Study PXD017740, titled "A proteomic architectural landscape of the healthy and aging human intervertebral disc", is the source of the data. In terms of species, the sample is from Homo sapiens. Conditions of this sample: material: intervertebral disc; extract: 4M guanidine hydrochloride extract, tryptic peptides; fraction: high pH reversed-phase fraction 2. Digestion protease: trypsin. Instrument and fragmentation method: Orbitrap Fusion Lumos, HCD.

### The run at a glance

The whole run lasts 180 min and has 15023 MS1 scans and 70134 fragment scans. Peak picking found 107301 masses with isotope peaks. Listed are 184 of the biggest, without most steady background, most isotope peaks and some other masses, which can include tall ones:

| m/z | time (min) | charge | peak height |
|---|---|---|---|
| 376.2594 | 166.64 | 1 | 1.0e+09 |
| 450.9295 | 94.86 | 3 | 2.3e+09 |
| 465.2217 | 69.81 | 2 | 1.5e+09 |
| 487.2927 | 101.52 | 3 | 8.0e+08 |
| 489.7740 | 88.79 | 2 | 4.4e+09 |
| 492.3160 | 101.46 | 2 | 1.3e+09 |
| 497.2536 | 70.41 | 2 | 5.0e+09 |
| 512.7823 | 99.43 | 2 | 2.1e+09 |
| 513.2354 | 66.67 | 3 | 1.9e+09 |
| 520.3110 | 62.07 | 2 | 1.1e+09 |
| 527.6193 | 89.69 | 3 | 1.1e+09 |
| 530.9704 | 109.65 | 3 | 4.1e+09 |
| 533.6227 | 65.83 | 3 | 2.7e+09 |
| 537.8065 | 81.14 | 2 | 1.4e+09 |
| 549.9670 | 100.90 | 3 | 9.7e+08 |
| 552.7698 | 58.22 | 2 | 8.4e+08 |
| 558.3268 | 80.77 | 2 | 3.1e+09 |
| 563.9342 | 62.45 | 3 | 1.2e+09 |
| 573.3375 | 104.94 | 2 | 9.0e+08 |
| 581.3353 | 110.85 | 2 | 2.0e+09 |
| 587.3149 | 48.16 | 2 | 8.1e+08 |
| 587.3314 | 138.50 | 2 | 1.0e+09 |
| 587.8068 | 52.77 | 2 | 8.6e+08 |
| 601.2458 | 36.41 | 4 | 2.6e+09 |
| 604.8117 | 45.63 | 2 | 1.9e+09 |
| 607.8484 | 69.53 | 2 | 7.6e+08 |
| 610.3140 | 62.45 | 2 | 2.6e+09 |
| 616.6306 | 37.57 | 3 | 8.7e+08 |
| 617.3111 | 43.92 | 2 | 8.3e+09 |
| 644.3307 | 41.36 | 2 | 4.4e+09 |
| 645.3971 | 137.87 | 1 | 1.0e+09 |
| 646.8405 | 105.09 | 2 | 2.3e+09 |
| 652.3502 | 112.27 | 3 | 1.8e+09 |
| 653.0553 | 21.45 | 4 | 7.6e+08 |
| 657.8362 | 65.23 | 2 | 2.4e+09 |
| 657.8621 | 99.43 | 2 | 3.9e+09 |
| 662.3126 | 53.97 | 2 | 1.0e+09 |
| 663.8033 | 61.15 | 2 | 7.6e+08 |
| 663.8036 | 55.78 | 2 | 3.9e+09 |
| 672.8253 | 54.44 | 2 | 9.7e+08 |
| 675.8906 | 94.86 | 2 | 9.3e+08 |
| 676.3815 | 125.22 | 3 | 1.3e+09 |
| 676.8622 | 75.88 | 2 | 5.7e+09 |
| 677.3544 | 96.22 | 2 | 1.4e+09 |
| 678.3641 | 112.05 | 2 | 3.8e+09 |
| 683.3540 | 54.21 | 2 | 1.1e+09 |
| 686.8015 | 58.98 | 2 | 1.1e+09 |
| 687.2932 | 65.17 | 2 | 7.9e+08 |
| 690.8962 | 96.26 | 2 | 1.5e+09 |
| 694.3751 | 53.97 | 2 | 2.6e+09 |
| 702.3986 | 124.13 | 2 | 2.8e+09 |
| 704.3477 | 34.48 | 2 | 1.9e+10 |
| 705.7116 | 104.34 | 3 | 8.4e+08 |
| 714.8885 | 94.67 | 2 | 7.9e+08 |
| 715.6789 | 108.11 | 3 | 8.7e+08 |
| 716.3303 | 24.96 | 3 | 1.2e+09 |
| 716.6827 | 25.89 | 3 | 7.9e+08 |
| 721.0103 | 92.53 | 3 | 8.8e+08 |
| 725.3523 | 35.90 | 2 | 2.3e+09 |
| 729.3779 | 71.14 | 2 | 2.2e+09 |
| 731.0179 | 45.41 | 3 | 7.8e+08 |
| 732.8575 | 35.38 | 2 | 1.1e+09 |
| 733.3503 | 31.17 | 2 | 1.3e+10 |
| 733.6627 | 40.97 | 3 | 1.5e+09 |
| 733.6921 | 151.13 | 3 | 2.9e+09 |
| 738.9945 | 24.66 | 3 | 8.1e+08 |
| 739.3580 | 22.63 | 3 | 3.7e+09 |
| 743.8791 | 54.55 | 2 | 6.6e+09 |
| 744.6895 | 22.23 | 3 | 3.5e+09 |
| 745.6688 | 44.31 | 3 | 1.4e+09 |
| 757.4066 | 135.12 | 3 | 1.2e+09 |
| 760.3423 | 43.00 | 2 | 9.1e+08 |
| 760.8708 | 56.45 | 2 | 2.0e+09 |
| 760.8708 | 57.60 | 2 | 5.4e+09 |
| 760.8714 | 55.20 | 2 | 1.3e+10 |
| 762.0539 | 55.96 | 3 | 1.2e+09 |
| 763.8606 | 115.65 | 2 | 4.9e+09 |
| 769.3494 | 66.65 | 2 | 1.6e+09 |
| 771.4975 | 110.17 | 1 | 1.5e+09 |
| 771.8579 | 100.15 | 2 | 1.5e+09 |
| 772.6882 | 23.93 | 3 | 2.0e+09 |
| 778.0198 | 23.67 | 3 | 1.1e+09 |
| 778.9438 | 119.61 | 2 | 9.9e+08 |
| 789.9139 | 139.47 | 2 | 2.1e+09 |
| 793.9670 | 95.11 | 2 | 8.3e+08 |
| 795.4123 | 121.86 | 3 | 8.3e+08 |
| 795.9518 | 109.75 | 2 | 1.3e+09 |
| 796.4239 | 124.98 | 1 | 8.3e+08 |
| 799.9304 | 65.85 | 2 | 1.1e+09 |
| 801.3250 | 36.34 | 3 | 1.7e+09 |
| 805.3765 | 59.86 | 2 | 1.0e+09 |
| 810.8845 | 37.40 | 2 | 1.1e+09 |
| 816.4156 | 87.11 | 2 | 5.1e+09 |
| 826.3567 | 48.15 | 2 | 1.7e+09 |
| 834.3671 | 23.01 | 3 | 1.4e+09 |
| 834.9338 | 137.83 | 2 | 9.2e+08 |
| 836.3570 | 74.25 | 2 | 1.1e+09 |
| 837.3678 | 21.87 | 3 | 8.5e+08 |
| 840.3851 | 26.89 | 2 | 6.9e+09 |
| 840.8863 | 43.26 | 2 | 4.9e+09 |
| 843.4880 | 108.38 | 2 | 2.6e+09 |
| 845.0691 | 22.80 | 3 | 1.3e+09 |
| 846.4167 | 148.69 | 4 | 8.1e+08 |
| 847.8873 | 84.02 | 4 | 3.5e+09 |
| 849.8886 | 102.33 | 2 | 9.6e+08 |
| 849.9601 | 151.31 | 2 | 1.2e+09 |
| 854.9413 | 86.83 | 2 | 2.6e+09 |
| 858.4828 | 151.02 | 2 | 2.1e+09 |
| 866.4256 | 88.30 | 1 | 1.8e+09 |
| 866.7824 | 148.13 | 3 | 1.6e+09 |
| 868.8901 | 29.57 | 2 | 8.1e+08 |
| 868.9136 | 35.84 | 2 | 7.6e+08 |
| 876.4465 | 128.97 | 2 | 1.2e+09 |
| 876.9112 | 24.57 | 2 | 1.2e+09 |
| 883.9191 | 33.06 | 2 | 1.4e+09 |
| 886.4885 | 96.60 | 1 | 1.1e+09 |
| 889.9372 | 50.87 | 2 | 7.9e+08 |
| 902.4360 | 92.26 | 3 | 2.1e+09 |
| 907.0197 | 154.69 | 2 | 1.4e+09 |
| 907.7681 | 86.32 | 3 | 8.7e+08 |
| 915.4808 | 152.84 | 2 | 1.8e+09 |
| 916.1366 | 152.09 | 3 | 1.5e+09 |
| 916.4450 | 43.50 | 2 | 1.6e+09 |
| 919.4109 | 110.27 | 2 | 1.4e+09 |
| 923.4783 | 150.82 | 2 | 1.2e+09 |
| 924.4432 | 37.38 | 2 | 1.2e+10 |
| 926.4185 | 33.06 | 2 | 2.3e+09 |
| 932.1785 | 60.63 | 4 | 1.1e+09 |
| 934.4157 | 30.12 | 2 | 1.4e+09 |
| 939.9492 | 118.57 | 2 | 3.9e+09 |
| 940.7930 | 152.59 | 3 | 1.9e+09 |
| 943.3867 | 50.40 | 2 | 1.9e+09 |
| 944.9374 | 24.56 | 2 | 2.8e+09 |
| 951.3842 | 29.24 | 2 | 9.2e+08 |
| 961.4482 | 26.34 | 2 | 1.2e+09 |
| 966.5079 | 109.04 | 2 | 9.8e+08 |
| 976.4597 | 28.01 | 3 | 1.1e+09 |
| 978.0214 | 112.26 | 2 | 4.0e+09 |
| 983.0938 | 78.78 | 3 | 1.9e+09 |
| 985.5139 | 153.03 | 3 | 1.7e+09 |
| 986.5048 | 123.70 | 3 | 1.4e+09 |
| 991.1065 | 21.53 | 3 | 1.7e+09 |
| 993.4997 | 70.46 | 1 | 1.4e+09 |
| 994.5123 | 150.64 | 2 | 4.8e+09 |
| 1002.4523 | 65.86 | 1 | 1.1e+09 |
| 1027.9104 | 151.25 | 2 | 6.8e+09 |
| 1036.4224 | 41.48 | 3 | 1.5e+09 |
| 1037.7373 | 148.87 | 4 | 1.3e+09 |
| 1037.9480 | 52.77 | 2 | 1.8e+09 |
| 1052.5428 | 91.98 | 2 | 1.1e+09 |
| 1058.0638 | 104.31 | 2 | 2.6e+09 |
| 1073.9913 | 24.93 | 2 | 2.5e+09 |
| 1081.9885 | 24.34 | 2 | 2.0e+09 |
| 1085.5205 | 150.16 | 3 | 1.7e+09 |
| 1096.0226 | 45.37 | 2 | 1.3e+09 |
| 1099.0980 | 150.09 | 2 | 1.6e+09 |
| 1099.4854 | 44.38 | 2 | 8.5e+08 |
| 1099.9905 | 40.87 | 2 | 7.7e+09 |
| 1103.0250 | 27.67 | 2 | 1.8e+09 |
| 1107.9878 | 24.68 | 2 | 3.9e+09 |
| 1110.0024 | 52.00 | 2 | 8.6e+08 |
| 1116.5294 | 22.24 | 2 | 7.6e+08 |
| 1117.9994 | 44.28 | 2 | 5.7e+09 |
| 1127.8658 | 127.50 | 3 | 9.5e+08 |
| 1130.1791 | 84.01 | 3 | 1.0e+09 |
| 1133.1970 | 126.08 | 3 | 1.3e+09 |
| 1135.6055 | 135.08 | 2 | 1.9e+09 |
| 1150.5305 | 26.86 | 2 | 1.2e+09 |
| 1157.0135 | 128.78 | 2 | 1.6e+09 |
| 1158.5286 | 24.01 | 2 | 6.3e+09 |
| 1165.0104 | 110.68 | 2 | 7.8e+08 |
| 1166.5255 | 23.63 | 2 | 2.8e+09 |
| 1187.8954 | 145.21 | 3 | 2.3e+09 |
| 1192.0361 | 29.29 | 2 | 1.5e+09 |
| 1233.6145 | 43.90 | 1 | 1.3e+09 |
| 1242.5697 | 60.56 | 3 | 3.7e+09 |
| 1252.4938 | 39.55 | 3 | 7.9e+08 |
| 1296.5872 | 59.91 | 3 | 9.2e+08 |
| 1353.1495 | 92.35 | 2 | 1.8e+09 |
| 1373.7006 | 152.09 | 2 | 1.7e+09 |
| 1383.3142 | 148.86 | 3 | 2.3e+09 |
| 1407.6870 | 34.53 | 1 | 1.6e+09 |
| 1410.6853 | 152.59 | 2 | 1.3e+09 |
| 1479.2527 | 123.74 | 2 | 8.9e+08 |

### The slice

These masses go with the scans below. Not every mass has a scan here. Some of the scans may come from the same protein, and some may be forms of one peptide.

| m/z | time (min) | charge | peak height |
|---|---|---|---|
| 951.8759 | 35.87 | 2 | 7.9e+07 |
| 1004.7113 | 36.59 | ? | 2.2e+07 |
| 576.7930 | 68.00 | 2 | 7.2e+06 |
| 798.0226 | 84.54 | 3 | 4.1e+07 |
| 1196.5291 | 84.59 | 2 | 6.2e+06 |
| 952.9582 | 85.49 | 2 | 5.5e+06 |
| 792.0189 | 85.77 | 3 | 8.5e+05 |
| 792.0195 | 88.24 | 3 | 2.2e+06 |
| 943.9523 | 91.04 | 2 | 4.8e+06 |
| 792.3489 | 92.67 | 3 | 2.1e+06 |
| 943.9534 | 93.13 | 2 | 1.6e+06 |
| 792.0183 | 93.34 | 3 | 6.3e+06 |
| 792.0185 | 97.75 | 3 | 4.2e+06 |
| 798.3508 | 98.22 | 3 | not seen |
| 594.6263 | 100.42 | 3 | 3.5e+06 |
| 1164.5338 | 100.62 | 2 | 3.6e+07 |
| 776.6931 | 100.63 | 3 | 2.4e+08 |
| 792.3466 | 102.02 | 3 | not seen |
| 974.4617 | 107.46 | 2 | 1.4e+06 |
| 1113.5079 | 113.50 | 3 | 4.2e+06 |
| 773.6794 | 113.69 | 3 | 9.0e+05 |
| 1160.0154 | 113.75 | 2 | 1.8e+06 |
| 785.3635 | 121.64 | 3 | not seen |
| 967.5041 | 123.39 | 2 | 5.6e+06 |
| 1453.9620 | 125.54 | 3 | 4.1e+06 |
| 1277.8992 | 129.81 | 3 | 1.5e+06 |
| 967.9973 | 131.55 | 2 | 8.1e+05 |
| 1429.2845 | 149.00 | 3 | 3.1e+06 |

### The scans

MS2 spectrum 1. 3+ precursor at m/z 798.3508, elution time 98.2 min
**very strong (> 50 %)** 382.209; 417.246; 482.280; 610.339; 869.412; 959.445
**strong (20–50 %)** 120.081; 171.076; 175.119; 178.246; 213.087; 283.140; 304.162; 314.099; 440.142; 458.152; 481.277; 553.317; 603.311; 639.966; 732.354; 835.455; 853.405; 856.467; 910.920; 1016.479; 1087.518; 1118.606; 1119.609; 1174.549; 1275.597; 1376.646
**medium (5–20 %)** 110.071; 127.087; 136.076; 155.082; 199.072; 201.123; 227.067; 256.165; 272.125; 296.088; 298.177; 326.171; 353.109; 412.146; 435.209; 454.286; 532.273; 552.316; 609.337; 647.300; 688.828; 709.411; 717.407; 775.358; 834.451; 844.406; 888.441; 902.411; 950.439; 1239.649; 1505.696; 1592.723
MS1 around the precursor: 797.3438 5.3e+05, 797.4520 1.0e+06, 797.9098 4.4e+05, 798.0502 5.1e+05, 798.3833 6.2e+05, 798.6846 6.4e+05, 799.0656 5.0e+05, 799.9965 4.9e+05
Annotated peaks:
175.12,y1 +R
304.16,y2 +E
417.25,y3 +L
532.27,y4 +N(deam)
603.31,y5 +A
732.35,y6 +E
869.41,y7 +H
435.21,y7^2
1016.48,y8 +F
1087.52,y9 +A
1174.55,y10 +S
1275.60,y11 +T
1376.65,y12 +T
688.83,y12^2
1505.70,y13 +E
1592.72,y14 +S
853.41,y15^2 +L
910.92,y16^2 +D
959.45,y17^2 +P
844.41,y15-H2O^2
902.41,y16-NH3^2
950.44,y17-H2O^2
227.07,b2-H2O
314.10,b3-H2O
458.15,b5-H2O
201.12,internal LS
213.09,internal PD
326.17,internal PDL
110.07,imm H
120.08,imm F
Sequence: EDSGSPDLSETTSAFHEAN(deam)LER
P(correct): 0.99
From: Aggrecan core protein (ACAN, P16112)

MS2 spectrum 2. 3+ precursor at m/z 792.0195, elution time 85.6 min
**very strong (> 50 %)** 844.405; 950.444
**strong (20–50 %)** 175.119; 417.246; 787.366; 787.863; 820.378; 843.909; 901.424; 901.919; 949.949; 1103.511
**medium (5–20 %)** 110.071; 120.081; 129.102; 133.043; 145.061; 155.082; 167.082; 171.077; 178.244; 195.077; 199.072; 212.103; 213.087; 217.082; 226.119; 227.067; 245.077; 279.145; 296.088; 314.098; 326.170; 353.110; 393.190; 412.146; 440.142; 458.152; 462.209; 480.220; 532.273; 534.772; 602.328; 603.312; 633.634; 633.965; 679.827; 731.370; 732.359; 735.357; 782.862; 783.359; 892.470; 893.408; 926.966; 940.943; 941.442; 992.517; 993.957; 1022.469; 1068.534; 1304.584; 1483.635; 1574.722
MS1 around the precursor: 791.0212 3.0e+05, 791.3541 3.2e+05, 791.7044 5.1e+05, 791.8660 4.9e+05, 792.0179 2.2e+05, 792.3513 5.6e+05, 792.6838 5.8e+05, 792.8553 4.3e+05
Annotated peaks:
175.12,y1 +R
417.25,y3 +LE
602.33,y5 +AN
731.37,y6 +E
787.37,y14^2
843.91,y15^2 +L
901.42,y16^2 +D
949.95,y17^2 +P
245.08,b2 +ED
940.94,y17-H2O^2
941.44,y17-NH3^2
227.07,b2-H2O
314.10,b3-H2O
458.15,b5-H2O
217.08,a2
326.17,internal PDL
110.07,imm H
120.08,imm F
787.86,y14^2+i
844.41,y15^2+i
901.92,y16^2+i
Sequence: EDSGSPDLSET(-h2o)TSAFHEANLER
P(correct): 0.05
Close rivals: EDSGSPDLSETT(-h2o)SAFHEANLER, probability 0.05; EDSGSPDLS(-h2o)ETTSAFHEANLER, probability 0.05; EDSGSPDLSETTS(-h2o)AFHEANLER, probability 0.05
The site of the modification is ambiguous.
From: Aggrecan core protein (ACAN, P16112), if the peptide is right

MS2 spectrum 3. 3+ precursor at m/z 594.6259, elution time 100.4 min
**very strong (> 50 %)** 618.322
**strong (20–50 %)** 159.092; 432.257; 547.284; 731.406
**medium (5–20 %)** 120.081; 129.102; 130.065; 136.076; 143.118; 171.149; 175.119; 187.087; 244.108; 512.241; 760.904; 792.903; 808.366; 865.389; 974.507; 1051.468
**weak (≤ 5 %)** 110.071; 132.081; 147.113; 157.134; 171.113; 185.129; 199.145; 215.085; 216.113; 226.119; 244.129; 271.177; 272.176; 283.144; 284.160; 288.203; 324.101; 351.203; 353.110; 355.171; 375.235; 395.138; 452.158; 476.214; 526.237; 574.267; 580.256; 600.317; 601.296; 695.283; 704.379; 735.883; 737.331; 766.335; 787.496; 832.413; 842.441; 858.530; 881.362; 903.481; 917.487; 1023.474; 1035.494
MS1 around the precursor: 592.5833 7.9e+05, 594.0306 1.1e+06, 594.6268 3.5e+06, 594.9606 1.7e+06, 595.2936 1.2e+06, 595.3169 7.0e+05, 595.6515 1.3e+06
Annotated peaks:
175.12,y1 +R
288.20,y2 +L
375.24,y3 +S
432.26,y4 +G
547.28,y5 +D
618.32,y6 +A
731.41,y7 +L
917.49,y8 +W
974.51,y9 +G
171.11,b2 +GL
574.27,b5 +DKC(cam)
737.33,b6 +Y
808.37,b7 +A
865.39,b8 +G
1051.47,b9 +W
526.24,b9^2
271.18,y2-NH3
600.32,y6-H2O
601.30,y6-NH3
143.12,a2
1023.47,a9
157.13,internal LA-CO
185.13,internal LA
216.11,internal GW-CO
244.11,internal GW
244.13,internal DK
324.10,internal C(cam)Y
395.14,internal C(cam)YA
452.16,internal C(cam)YAG
136.08,imm Y
159.09,imm W
Sequence: GLDKC(cam)YAGWLADGSLR
P(correct): 0.99
From: Aggrecan core protein (ACAN, P16112)

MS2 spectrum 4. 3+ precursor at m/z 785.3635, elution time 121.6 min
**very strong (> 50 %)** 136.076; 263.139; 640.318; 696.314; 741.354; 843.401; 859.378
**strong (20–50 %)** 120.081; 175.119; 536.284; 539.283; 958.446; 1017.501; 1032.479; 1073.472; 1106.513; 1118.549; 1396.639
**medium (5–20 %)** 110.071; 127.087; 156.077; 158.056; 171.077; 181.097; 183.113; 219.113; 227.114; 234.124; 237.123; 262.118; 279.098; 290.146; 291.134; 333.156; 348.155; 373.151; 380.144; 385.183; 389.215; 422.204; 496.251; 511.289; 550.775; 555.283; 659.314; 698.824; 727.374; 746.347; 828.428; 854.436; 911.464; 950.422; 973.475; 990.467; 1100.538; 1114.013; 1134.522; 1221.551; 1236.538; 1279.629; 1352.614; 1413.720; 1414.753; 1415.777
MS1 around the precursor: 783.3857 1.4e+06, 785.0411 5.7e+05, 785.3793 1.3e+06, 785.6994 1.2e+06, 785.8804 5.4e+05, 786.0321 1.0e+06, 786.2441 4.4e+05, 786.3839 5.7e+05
Annotated peaks:
175.12,y1 +R
290.15,y2 +D
389.22,y3 +V
536.28,y4 +F
696.31,y5 +C(cam)
859.38,y6 +Y
958.45,y7 +V
1073.47,y8 +D
1236.54,y9 +Y
1032.48,y17^2
1114.01,y18^2 +Y
291.13,b2 +(+26)-TY
348.16,b3 +G
1017.50,b9
1118.55,b10 +T
1396.64,b12 +YD
698.82,b12^2
1100.54,b10-H2O
550.78,b10-H2O^2
263.14,a2
279.10,internal YD
380.14,internal TYD
120.08,imm F
136.08,imm Y
Sequence: (+26)-TYGVRPSTETYDVYC(cam)FVDR
P(correct): 0.50
From: Aggrecan core protein (ACAN, P16112), if the peptide is right

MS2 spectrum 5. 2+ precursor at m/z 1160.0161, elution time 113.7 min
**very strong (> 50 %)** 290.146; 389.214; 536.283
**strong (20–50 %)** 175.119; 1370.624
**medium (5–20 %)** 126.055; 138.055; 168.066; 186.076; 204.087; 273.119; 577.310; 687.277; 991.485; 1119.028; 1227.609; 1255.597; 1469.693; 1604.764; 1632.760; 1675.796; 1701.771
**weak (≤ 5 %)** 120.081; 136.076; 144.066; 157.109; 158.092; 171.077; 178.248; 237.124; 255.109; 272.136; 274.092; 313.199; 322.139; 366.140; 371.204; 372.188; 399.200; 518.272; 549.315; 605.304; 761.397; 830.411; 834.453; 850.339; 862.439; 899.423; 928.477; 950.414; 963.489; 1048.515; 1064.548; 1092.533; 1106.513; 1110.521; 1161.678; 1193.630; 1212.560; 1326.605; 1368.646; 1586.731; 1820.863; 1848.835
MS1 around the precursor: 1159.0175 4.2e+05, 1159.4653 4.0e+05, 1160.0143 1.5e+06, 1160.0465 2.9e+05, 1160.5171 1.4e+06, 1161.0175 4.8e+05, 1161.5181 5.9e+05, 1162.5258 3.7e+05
Annotated peaks:
175.12,y1 +R
290.15,y2 +D
389.21,y3 +V
536.28,y4 +F
687.28,y5 +C(triox)
850.34,y6 +Y
322.14,b3 +TYG
577.31,b5 +VR
761.40,b7 +PS
862.44,b8 +T
991.49,b9 +E
1092.53,b10 +T
1255.60,b11 +Y
1370.62,b12 +D
1469.69,b13 +V
1632.76,b14 +Y
157.11,y1-H2O
158.09,y1-NH3
272.14,y2-H2O
273.12,y2-NH3
371.20,y3-H2O
372.19,y3-NH3
518.27,y4-H2O
237.12,a2
549.32,a5
834.45,a8
963.49,a9
1227.61,a11
1604.76,a14
313.20,internal GVR
120.08,imm F
136.08,imm Y
Sequence: TYGVRPSTETYDVYC(triox)FVDR
P(correct): 0.90
From: Aggrecan core protein (ACAN, P16112)

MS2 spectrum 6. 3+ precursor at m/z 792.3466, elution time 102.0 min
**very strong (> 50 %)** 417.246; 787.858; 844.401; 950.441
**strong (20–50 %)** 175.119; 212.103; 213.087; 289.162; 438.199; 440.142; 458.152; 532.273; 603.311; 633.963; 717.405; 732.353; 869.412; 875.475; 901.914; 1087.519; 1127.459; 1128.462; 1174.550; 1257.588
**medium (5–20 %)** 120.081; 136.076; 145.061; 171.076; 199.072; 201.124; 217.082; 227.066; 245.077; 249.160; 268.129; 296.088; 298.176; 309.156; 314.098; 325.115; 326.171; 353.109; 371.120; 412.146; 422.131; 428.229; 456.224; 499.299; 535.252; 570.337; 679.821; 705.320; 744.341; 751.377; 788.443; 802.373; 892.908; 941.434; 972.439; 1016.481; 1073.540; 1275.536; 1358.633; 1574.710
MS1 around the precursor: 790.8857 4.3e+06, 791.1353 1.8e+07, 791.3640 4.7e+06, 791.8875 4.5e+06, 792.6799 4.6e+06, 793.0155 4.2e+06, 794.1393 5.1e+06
Against scan 1, the neutral mass is about 18.01 Da lighter. Shared peaks include that scan's y1 and y3. Shifted by that mass, divided by the ion's charge: that scan's y11 to 1257.59, y12 to 1358.63, y12^2 to 679.82, y14 to 1574.71, y15^2 to 844.40.
Annotated peaks:
175.12,y1 +R
417.25,y3 +LE
535.25,y9^2
1257.59,y11 +TS
1358.63,y12 +T
679.82,y12^2
744.34,y13^2 +E
1574.71,y14 +S
787.86,y14^2
844.40,y15^2 +L
901.91,y16^2 +D
950.44,y17^2 +P
245.08,b2 +ED
892.91,y16-H2O^2
941.43,y17-H2O^2
227.07,b2-H2O
314.10,b3-H2O
371.12,b4-H2O
458.15,b5-H2O
217.08,a2
145.06,internal SG
201.12,internal LS
213.09,internal PD
326.17,internal PDL
120.08,imm F
Sequence: EDSGSPDLSETTSAFHEAN(-nh3)LER
P(correct): 0.65
From: Aggrecan core protein (ACAN, P16112), if the peptide is right

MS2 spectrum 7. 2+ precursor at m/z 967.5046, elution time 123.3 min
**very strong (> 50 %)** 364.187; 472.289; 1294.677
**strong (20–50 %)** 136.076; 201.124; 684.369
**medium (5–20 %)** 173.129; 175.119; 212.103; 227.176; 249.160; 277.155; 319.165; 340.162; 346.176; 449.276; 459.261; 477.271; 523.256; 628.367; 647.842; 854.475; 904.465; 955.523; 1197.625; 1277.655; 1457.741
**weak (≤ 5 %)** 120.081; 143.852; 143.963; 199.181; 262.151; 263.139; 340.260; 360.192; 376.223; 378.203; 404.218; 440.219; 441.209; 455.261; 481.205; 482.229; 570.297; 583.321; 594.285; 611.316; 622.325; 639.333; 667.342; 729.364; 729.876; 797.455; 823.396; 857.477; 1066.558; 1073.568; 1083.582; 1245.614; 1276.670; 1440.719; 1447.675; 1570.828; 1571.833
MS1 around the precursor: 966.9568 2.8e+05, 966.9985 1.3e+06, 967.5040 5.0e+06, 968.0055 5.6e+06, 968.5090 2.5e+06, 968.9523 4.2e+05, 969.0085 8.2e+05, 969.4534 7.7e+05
Annotated peaks:
175.12,y1 +R
262.15,y2 +S
472.29,y4 +PL
684.37,y6 +PD
797.46,y7 +L
854.48,y8 +G
955.52,y9 +T
1083.58,y10 +Q
1197.63,y11 +N
1294.68,y12 +P
647.84,y12^2
1457.74,y13 +Y
1570.83,y14 +L
201.12,b2 +TV
364.19,b3 +Y
477.27,b4 +L
455.26,y4-NH3
667.34,y6-NH3
1066.56,y10-NH3
1276.67,y12-H2O
1277.66,y12-NH3
639.33,y12-NH3^2
1440.72,y13-NH3
346.18,b3-H2O
459.26,b4-H2O
622.33,b5-H2O
173.13,a2
449.28,a4
212.10,internal PN
249.16,internal YL-CO
263.14,internal VY
277.16,internal YL
340.16,internal PNQ
376.22,internal VYL
440.22,internal YLY
441.21,internal PNQT
611.32,internal PNQTGL
136.08,imm Y
1571.83,y14+i
Sequence: TVYLYPNQTGLPDPLSR
P(correct): 0.99
From: Aggrecan core protein (ACAN, P16112)

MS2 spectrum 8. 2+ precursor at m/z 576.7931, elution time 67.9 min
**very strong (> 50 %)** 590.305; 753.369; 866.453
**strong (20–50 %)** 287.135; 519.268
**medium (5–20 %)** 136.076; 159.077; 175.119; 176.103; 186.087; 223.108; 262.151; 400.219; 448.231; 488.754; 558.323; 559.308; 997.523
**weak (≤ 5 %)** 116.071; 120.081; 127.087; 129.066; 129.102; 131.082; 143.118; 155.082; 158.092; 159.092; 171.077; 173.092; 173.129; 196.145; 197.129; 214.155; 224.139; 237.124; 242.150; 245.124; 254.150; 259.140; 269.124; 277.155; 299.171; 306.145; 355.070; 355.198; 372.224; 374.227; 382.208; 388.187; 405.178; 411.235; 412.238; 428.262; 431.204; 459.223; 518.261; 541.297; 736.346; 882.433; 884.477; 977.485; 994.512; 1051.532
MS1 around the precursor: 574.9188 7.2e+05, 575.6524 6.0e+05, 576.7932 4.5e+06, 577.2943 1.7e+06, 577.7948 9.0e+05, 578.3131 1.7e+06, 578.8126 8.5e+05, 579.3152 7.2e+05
Annotated peaks:
175.12,y1 +R
262.15,y2 +S
448.23,y3 +W
519.27,y4 +A
590.31,y5 +A
753.37,y6 +Y
866.45,y7 +L
994.51,y8 +Q
1051.53,y9 +G
159.08,b2 +TG
287.14,b3 +Q
400.22,b4 +L
158.09,y1-NH3
245.12,y2-NH3
431.20,y3-NH3
736.35,y6-NH3
977.49,y8-NH3
488.75,y8-H2O^2
269.12,b3-H2O
382.21,b4-H2O
131.08,a2
259.14,a3
372.22,a4
186.09,internal GQ
214.16,internal QL-CO
242.15,internal QL
277.16,internal LY
299.17,internal GQL
306.15,internal YAA
136.08,imm Y
159.09,imm W
Sequence: TGQLYAAWSR
P(correct): 0.99
From: Aggrecan core protein (ACAN, P16112)

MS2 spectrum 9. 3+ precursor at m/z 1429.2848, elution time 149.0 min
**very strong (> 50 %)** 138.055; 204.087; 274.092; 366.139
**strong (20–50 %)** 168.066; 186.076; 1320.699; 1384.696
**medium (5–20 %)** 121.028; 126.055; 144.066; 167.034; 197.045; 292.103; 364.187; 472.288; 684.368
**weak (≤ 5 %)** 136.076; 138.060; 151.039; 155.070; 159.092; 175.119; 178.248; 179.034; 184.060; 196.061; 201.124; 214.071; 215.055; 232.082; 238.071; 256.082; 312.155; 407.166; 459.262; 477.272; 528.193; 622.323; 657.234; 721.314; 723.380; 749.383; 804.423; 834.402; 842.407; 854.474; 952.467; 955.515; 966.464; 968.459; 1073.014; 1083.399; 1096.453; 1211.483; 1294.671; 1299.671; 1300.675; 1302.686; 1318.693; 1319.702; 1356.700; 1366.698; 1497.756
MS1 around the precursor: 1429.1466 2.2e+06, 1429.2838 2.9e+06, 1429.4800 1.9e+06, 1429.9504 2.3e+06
Annotated peaks: none
Sequence: not identified

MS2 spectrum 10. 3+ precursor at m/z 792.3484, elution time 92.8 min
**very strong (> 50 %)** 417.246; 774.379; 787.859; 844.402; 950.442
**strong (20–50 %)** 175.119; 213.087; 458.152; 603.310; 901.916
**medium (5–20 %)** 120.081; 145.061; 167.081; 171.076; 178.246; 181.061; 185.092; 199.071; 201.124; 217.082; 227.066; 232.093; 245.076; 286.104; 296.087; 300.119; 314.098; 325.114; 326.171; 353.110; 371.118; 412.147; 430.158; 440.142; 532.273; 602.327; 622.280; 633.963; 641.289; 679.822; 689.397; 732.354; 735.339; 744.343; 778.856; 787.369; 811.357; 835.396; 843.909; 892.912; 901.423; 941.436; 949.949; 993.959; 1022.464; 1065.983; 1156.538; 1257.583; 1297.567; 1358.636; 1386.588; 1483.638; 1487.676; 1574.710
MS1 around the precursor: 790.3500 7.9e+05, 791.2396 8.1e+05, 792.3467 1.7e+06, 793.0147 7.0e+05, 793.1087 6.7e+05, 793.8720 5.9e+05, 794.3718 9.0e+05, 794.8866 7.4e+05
Annotated peaks: none
Sequence: unknown

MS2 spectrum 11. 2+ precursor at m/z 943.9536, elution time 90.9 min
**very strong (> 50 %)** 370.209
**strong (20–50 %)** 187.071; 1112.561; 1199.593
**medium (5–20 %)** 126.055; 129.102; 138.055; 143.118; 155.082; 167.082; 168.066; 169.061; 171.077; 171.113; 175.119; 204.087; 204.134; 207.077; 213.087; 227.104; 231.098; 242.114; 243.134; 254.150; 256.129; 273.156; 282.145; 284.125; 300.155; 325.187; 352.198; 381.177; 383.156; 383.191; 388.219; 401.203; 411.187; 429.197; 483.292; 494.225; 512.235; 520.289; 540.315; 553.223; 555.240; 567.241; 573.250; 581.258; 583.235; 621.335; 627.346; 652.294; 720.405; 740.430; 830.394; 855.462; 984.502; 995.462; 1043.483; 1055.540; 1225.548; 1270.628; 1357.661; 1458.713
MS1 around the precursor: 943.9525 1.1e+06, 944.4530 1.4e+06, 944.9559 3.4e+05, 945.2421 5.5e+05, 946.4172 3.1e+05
Annotated peaks:
204.13,y2 +GK
273.16,y3 +S(-h2o)
370.21,y4 +P
483.29,y5 +L
540.32,y6 +G
627.35,y7 +S
740.43,y8 +L
855.46,y9 +D
984.50,y10 +E
1055.54,y11 +A
1112.56,y12 +G
1199.59,y13 +S
1270.63,y14 +A
1357.66,y15 +S
1458.71,y16 +T
187.07,b2 +EG
300.16,b3 +L
429.20,b4 +E
129.10,y1-H2O
256.13,y3-NH3
352.20,y4-H2O
169.06,b2-H2O
282.15,b3-H2O
411.19,b4-H2O
512.24,b5-H2O
401.20,a4
143.12,internal GL-CO
167.08,internal PS(-h2o)
171.11,internal GL
213.09,internal ET-H2O
231.10,internal ET
243.13,internal LE
Sequence: EGLETSASGAEDLSGLPS(-h2o)GK
P(correct): 0.90
From: Aggrecan core protein (ACAN, P16112)

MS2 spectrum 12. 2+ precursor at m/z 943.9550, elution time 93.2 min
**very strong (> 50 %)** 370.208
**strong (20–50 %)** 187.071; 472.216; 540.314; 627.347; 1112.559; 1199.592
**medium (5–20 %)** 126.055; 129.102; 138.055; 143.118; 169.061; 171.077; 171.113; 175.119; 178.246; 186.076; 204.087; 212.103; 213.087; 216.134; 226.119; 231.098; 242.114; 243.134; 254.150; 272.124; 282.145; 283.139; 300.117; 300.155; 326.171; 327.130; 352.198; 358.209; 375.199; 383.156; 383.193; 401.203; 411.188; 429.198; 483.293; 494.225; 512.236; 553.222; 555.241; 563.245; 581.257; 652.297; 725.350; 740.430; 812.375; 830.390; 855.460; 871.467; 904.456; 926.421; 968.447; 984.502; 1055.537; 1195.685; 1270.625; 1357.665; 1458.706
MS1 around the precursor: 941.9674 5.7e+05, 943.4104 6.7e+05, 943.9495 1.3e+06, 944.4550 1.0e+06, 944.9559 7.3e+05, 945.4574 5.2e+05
The same precursor as scan 11, but 2 min later. The peaks in common include scan 11's y9, y10, y11, y12, y13, y14, y15 and y16.
Annotated peaks:
370.21,y4
483.29,y5 +L
540.31,y6 +G
627.35,y7 +S
740.43,y8 +L
855.46,y9 +D
984.50,y10 +E
1055.54,y11 +A
1112.56,y12 +G
1199.59,y13 +S
1270.63,y14 +A
1357.67,y15 +S
1458.71,y16 +T
187.07,b2 +EG
300.16,b3 +L
429.20,b4 +E
129.10,y1-H2O
352.20,y4-H2O
169.06,b2-H2O
282.15,b3-H2O
411.19,b4-H2O
512.24,b5-H2O
401.20,a4
143.12,internal GL-CO
171.11,internal GL
213.09,internal ET-H2O
231.10,internal ET
243.13,internal LE
Sequence: EGLETSASGAEDLSGLPS(-h2o)GK
P(correct): 0.85
From: Aggrecan core protein (ACAN, P16112)

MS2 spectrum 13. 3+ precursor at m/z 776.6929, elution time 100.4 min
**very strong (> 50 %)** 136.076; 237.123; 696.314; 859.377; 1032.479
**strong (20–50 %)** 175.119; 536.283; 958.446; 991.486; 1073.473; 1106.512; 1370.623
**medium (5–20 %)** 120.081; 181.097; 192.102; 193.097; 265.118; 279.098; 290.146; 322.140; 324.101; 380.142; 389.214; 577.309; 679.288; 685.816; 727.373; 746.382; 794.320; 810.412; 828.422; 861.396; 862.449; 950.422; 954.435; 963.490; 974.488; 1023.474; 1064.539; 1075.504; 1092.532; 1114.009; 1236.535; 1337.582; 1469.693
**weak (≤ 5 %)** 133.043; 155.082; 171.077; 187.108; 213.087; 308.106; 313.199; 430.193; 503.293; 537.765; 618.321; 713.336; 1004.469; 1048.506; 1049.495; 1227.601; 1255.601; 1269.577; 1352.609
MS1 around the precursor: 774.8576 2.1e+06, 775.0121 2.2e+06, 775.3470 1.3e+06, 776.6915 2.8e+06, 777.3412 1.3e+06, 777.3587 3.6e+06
Compared with scan 5, the neutral mass is about 9.04 Da heavier. Recurring here: scan 5's b10, b11, b12, b13, y1, y2, y3 and y4. Moved by the same mass: that scan's y5 to 696.31, y6 to 859.38.
Annotated peaks:
175.12,y1 +R
290.15,y2 +D
389.21,y3 +V
536.28,y4 +F
696.31,y5 +C(cam)
859.38,y6 +Y
430.19,y6^2
958.45,y7 +V
1073.47,y8 +D
1236.54,y9 +Y
1337.58,y10 +T
954.44,y15^2
1032.48,y17^2 +GV
1114.01,y18^2 +Y
265.12,b2 +TY
322.14,b3 +G
577.31,b5 +VR
862.45,b8 +PST
991.49,b9 +E
1092.53,b10 +T
1255.60,b11 +Y
1370.62,b12 +D
685.82,b12^2
1469.69,b13 +V
679.29,y5-NH3
1023.47,y17-H2O^2
1075.50,b10-NH3
537.77,b10-H2O^2
1352.61,b12-H2O
237.12,a2
963.49,a9
1064.54,a10
1227.60,a11
279.10,internal YD
308.11,internal C(cam)F
313.20,internal GVR
324.10,internal YC(cam)
380.14,internal TYD
120.08,imm F
133.04,imm C(cam)
136.08,imm Y
Sequence: TYGVRPSTETYDVYC(cam)FVDR
P(correct): 0.99
From: Aggrecan core protein (ACAN, P16112)

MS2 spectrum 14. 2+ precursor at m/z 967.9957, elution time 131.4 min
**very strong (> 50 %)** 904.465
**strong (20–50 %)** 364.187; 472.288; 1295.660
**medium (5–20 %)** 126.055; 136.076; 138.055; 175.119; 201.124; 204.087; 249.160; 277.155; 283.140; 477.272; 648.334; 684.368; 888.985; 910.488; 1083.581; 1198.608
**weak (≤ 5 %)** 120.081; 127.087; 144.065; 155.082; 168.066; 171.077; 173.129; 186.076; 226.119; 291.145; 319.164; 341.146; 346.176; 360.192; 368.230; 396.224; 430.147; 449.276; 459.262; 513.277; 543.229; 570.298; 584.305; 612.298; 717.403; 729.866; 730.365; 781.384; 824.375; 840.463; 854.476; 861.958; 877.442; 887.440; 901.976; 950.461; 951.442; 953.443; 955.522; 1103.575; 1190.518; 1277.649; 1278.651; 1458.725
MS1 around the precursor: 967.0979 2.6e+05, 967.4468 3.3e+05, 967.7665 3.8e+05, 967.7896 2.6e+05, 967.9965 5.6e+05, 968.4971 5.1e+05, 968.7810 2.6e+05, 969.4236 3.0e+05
Against scan 7, the neutral mass is about 0.98 Da heavier. Shared peaks include scan 7's b3, b4, y1, y4, y6, y8, y9 and y10. Shifted by that mass, divided by the ion's charge: that scan's y11 to 1198.61, y12 to 1295.66, y12^2 to 648.33, y13 to 1458.73.
Annotated peaks:
175.12,y1 +R
472.29,y4 +PLS
684.37,y6 +PD
854.48,y8 +GL
955.52,y9 +T
1083.58,y10 +Q
1198.61,y11 +N(deam)
1295.66,y12 +P
648.33,y12^2
1458.73,y13 +Y
729.87,y13^2
201.12,b2 +TV
364.19,b3 +Y
477.27,b4 +L
1277.65,y12-H2O
346.18,b3-H2O
459.26,b4-H2O
173.13,a2
449.28,a4
249.16,internal YL-CO
277.16,internal YL
341.15,internal PN(deam)Q
612.30,internal PN(deam)QTGL
136.08,imm Y
730.37,y13^2+i
1278.65,y12-H2O+i
Sequence: TVYLYPN(deam)QTGLPDPLSR
P(correct): 0.98
From: Aggrecan core protein (ACAN, P16112)

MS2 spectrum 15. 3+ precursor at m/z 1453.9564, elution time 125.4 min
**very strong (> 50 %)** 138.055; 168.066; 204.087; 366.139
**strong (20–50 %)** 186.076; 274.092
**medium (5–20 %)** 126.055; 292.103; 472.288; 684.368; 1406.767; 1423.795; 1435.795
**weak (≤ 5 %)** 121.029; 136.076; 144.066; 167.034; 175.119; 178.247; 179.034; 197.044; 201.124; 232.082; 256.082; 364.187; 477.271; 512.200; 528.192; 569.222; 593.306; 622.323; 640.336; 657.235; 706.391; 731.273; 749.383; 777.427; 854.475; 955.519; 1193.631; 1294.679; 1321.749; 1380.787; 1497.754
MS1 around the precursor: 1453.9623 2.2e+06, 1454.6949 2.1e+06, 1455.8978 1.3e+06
Annotated peaks: none
Sequence: no peptide assigned

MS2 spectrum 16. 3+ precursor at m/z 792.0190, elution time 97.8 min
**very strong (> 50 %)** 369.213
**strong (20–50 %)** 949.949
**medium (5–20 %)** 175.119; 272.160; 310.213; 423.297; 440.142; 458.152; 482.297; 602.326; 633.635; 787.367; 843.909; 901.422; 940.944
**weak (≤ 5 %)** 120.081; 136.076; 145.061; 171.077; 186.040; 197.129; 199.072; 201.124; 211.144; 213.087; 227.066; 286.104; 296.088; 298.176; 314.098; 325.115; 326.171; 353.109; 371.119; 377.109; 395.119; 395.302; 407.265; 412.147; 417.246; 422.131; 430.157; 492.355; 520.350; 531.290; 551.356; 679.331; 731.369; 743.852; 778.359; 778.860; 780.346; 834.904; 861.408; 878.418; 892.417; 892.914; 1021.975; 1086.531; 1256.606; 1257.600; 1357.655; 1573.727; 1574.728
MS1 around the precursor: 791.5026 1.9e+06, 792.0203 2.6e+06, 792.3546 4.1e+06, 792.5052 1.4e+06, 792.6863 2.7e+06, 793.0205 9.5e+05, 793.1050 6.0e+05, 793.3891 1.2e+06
Annotated peaks:
175.12,y1 +R
417.25,y3 +LE
531.29,y4 +N
602.33,y5 +A
731.37,y6 +E
1086.53,y9 +AFH
1256.61,y11 +T(-h2o)S
1357.66,y12 +T
679.33,y12^2
743.85,y13^2 +E
1573.73,y14 +S
787.37,y14^2
843.91,y15^2 +L
901.42,y16^2 +D
949.95,y17^2 +P
1021.98,y19^2 +GS
778.36,y14-H2O^2
778.86,y14-NH3^2
834.90,y15-H2O^2
892.42,y16-H2O^2
892.91,y16-NH3^2
940.94,y17-H2O^2
227.07,b2-H2O
314.10,b3-H2O
371.12,b4-H2O
458.15,b5-H2O
326.17,internal PDL
120.08,imm F
1257.60,y11+i
1574.73,y14+i
Sequence: EDSGSPDLSETT(-h2o)SAFHEANLER
P(correct): 0.40
Close rivals: EDSGSPDLSETTS(-h2o)AFHEANLER, probability 0.35; EDSGSPDLSET(-h2o)TSAFHEANLER, probability 0.10
The site of the modification is ambiguous.
From: Aggrecan core protein (ACAN, P16112)

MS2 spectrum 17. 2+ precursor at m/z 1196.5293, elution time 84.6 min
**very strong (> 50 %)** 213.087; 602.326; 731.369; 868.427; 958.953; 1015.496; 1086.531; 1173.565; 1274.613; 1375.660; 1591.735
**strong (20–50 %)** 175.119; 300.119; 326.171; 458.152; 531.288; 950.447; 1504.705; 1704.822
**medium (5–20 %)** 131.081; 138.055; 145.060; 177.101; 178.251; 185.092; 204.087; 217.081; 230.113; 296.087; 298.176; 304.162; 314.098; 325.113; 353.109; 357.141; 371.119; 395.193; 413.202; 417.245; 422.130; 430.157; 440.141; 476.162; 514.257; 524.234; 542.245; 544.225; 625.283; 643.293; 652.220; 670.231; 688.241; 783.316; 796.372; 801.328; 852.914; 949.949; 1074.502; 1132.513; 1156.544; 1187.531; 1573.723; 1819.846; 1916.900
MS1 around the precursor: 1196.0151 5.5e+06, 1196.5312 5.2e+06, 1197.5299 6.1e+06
Against scan 1, this peptide measures about 0.99 Da lighter. The peaks in common include that scan's y1, y2 and y3. Shifted by that mass: scan 1's y4 to 531.29, y5 to 602.33, y6 to 731.37, y7 to 868.43, y8 to 1015.50.
Annotated peaks:
175.12,y1 +R
304.16,y2 +E
417.25,y3 +L
531.29,y4 +N
602.33,y5 +A
731.37,y6 +E
868.43,y7 +H
1015.50,y8 +F
1086.53,y9 +A
1173.57,y10 +S
1274.61,y11 +T
1375.66,y12 +T
1504.71,y13 +E
1591.74,y14 +S
796.37,y14^2
1704.82,y15 +L
852.91,y15^2
1819.85,y16 +D
1916.90,y17 +P
958.95,y17^2
1074.50,y20^2 +SGS
476.16,b5
688.24,b7 +PD
801.33,b8 +L
514.26,y4-NH3
1156.54,y10-NH3
1573.72,y14-H2O
949.95,y17-H2O^2
950.45,y17-NH3^2
314.10,b3-H2O
371.12,b4-H2O
458.15,b5-H2O
670.23,b7-H2O
783.32,b8-H2O
217.08,a2
1187.53,parent-H2O^2
145.06,internal SG
185.09,internal SP
213.09,internal PD
300.12,internal SPD
326.17,internal PDL
357.14,internal GSPD
413.20,internal SPDL
542.25,internal PDLSE
643.29,internal PDLSET
Sequence: EDSGSPDLSETTSAFHEANLER
P(correct): 0.99
From: Aggrecan core protein (ACAN, P16112)

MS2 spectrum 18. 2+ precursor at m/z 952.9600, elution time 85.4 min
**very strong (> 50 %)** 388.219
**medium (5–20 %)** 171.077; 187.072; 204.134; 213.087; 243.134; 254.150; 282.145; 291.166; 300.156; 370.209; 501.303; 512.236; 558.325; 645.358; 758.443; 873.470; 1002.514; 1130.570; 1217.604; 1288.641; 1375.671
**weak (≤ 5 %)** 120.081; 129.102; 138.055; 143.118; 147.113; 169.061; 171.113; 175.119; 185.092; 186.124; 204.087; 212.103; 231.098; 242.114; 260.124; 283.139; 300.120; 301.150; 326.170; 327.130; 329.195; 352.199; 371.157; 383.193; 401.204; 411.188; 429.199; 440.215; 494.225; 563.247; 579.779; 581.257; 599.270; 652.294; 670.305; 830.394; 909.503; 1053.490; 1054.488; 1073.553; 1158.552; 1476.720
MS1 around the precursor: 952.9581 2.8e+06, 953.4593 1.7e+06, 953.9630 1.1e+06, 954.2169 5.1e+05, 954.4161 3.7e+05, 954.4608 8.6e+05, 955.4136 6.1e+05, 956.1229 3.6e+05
Compared with scan 12, this peptide measures about 18.01 Da heavier. Shared peaks include scan 12's b2, b3 and b4. Shifted by that mass: that scan's y4 to 388.22, y5 to 501.30, y6 to 558.33, y7 to 645.36, y8 to 758.44.
Annotated peaks:
147.11,y1 +K
204.13,y2 +G
291.17,y3 +S
388.22,y4 +P
501.30,y5 +L
558.33,y6 +G
645.36,y7 +S
758.44,y8 +L
873.47,y9 +D
1002.51,y10 +E
1073.55,y11 +A
1130.57,y12 +G
1217.60,y13 +S
1288.64,y14 +A
1375.67,y15 +S
1476.72,y16 +T
187.07,b2 +EG
300.16,b3 +L
429.20,b4 +E
129.10,y1-H2O
186.12,y2-H2O
370.21,y4-H2O
169.06,b2-H2O
282.15,b3-H2O
411.19,b4-H2O
512.24,b5-H2O
599.27,b6-H2O
670.31,b7-H2O
401.20,a4
143.12,internal GL-CO
171.11,internal GL
185.09,internal PS
213.09,internal ET-H2O
231.10,internal ET
242.11,internal PSG
243.13,internal LE
260.12,internal TSA
Sequence: EGLETSASGAEDLSGLPSGK
P(correct): 0.99
From: Aggrecan core protein (ACAN, P16112)

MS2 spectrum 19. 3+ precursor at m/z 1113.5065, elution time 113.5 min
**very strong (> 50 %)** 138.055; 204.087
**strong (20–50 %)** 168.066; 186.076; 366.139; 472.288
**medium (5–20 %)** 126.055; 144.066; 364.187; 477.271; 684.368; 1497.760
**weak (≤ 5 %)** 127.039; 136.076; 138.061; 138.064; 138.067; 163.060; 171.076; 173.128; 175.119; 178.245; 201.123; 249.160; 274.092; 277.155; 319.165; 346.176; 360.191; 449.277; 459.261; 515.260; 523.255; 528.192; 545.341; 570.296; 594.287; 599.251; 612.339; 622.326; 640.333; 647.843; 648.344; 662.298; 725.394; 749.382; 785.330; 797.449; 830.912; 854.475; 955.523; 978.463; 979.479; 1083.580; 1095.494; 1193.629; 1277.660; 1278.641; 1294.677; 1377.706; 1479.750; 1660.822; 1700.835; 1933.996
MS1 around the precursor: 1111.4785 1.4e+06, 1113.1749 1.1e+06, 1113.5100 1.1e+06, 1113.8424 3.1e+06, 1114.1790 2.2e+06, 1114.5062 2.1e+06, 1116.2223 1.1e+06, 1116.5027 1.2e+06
Annotated peaks: none
Sequence: no peptide assigned

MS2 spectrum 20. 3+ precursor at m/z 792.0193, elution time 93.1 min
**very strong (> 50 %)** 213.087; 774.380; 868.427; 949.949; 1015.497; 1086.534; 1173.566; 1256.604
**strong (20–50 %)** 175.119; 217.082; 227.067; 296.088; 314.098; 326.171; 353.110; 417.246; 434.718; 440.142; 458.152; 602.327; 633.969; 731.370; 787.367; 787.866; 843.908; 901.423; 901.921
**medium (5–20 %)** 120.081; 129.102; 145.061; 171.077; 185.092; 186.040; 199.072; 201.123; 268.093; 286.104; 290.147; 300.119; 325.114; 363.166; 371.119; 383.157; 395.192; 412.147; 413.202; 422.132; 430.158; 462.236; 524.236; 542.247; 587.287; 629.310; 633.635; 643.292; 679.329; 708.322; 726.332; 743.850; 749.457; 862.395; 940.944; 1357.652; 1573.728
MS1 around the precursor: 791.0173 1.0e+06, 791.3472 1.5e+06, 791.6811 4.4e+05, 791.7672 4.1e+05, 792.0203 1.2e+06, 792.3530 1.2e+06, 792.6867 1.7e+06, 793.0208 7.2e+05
Relative to scan 17, this peptide measures about 18.01 Da lighter. Recurring here: scan 17's y1, y3, y5, y6, y7, y8, y9 and y10. Shifted by that mass, divided by the ion's charge: scan 17's y11 to 1256.60, y12 to 1357.65, y14 to 1573.73, y14^2 to 787.37, y15^2 to 843.91.
Annotated peaks:
175.12,y1 +R
417.25,y3 +LE
602.33,y5 +AN
731.37,y6 +E
868.43,y7 +H
434.72,y7^2
1015.50,y8 +F
1086.53,y9 +A
1173.57,y10 +S
587.29,y10^2
1256.60,y11 +T(-h2o)
1357.65,y12 +T
679.33,y12^2
743.85,y13^2 +E
1573.73,y14 +S
787.37,y14^2
843.91,y15^2 +L
901.42,y16^2 +D
949.95,y17^2 +P
940.94,y17-H2O^2
227.07,b2-H2O
314.10,b3-H2O
371.12,b4-H2O
458.15,b5-H2O
217.08,a2
145.06,internal SG
171.08,internal T(-h2o)S
185.09,internal SP
201.12,internal LS
213.09,internal PD
300.12,internal SPD
326.17,internal PDL
413.20,internal SPDL
542.25,internal PDLSE
643.29,internal PDLSET
120.08,imm F
787.87,y14^2+i
901.92,y16^2+i
Sequence: EDSGSPDLSETT(-h2o)SAFHEANLER
P(correct): 0.85
From: Aggrecan core protein (ACAN, P16112)

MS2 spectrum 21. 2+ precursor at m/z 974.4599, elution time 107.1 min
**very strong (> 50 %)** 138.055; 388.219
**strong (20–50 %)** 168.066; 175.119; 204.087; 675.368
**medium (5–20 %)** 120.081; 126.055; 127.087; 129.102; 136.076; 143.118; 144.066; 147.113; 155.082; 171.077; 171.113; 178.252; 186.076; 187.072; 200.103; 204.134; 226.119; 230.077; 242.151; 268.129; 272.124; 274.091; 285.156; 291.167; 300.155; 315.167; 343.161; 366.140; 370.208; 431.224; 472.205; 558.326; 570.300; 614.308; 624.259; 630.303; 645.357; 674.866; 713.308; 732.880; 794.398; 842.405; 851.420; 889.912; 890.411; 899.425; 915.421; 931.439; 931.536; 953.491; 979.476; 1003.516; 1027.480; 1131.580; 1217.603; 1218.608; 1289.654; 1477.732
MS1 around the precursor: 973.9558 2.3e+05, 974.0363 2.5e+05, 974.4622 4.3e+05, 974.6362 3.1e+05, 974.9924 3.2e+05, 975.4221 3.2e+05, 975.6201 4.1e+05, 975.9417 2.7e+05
Relative to scan 18, the neutral mass is about 43.00 Da heavier. Shared peaks include that scan's y1, y2, y3, y4, y6, y7 and y13. Shifted by that mass: that scan's b2 to 230.08, b3 to 343.16, b4 to 472.21.
Annotated peaks:
147.11,y1 +K
204.13,y2 +G
291.17,y3 +S
388.22,y4 +P
558.33,y6 +GL
645.36,y7 +S
1217.60,y13
230.08,b2 +(carb)-EG
343.16,b3 +L
472.21,b4 +E
129.10,y1-H2O
370.21,y4-H2O
851.42,y18-NH3^2
713.31,b7-H2O
315.17,a3
300.16,internal GLE
Sequence: (carb)-EGLETSASGAEDLSGLPSGK
P(correct): 0.90
From: Aggrecan core protein (ACAN, P16112)

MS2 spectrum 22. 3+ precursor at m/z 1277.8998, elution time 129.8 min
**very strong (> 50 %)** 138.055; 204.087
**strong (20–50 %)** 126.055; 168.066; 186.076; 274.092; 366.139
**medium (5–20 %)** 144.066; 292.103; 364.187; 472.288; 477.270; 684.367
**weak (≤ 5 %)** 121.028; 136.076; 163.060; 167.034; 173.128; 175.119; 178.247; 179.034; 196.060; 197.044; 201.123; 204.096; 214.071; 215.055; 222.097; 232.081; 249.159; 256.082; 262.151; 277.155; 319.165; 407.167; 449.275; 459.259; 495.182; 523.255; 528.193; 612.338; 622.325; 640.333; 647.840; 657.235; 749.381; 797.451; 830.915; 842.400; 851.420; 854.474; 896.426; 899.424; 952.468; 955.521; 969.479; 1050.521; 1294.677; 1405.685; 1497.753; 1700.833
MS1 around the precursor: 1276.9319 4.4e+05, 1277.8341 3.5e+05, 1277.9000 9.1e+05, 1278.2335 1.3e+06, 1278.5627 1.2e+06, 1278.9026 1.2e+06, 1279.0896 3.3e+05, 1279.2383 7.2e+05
Annotated peaks: none
Sequence: no peptide assigned

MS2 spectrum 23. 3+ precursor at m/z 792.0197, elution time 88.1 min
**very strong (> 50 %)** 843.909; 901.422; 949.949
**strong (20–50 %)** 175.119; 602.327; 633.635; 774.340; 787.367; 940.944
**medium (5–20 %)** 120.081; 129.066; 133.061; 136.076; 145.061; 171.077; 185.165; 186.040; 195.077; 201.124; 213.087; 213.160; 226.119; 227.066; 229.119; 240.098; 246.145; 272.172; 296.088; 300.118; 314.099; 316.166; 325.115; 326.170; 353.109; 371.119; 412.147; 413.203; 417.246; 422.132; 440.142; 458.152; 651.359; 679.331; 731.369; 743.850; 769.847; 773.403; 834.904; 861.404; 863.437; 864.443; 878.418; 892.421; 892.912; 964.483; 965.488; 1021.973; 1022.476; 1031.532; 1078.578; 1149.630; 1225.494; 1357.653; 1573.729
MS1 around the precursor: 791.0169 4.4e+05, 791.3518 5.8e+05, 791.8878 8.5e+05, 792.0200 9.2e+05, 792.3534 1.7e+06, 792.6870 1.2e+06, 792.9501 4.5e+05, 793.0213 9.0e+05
Annotated peaks:
175.12,y1 +R
417.25,y3 +LE
602.33,y5 +AN
731.37,y6 +E
1357.65,y12
679.33,y12^2
743.85,y13^2 +E
1573.73,y14 +S
787.37,y14^2
843.91,y15^2 +L
901.42,y16^2 +D
949.95,y17^2 +P
1021.97,y19^2 +GS
834.90,y15-H2O^2
892.42,y16-H2O^2
892.91,y16-NH3^2
940.94,y17-H2O^2
227.07,b2-H2O
314.10,b3-H2O
371.12,b4-H2O
458.15,b5-H2O
145.06,internal SG
171.08,internal T(-h2o)S
201.12,internal LS
213.09,internal PD
229.12,internal DL
300.12,internal SPD
326.17,internal PDL
413.20,internal SPDL
120.08,imm F
1022.48,y19^2+i
Sequence: EDSGSPDLSETT(-h2o)SAFHEANLER
P(correct): 0.30
Close rivals: EDSGSPDLSET(-h2o)TSAFHEANLER, probability 0.30; EDSGSPDLSETTS(-h2o)AFHEANLER, probability 0.25
The site of the modification is ambiguous.
From: Aggrecan core protein (ACAN, P16112)

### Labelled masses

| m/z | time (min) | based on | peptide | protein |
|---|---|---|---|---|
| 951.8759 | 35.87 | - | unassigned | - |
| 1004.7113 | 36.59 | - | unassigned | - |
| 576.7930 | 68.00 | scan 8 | TGQLYAAWSR | ACAN |
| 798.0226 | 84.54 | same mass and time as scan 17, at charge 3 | EDSGSPDLSETTSAFHEANLER | ACAN |
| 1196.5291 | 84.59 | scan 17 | EDSGSPDLSETTSAFHEANLER | ACAN |
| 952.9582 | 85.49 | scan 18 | EGLETSASGAEDLSGLPSGK | ACAN |
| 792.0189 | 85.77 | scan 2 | EDSGSPDLSET(-h2o)TSAFHEANLER (only a guess) | ACAN, if the peptide is right |
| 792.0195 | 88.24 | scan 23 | EDSGSPDLSETT(-h2o)SAFHEANLER (site uncertain) | ACAN |
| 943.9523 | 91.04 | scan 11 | EGLETSASGAEDLSGLPS(-h2o)GK | ACAN |
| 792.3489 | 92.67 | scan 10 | unassigned | - |
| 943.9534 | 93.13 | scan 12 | EGLETSASGAEDLSGLPS(-h2o)GK | ACAN |
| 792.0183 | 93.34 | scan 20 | EDSGSPDLSETT(-h2o)SAFHEANLER | ACAN |
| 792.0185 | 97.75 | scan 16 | EDSGSPDLSETT(-h2o)SAFHEANLER (site uncertain) | ACAN |
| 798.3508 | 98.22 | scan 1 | EDSGSPDLSETTSAFHEAN(deam)LER | ACAN |
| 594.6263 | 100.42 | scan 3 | GLDKC(cam)YAGWLADGSLR | ACAN |
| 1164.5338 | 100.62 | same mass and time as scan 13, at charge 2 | TYGVRPSTETYDVYC(cam)FVDR | ACAN |
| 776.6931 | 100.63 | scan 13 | TYGVRPSTETYDVYC(cam)FVDR | ACAN |
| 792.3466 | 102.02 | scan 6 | EDSGSPDLSETTSAFHEAN(-nh3)LER (uncertain) | ACAN, if the peptide is right |
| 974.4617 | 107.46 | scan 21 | (carb)-EGLETSASGAEDLSGLPSGK | ACAN |
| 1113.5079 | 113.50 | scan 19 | unassigned | - |
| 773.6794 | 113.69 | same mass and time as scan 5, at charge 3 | TYGVRPSTETYDVYC(triox)FVDR | ACAN |
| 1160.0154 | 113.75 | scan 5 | TYGVRPSTETYDVYC(triox)FVDR | ACAN |
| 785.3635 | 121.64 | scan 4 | (+26)-TYGVRPSTETYDVYC(cam)FVDR (uncertain) | ACAN, if the peptide is right |
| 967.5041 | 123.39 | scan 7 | TVYLYPNQTGLPDPLSR | ACAN |
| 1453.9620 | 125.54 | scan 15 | unassigned | - |
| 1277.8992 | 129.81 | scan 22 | unassigned | - |
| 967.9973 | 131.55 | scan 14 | TVYLYPN(deam)QTGLPDPLSR | ACAN |
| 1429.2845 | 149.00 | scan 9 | unassigned | - |

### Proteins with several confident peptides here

- Scans 1, 3, 5, 7, 8, 11, 12, 13, 14, 16, 17, 18, 20, 21 and 23: 6 peptides of Aggrecan core protein (ACAN, P16112). These scans cover residues 557-575, 608-633, 652-668, 1574-1593 and 2122-2143 of its 2530 residues. Scans 2, 4 and 6 may belong here too.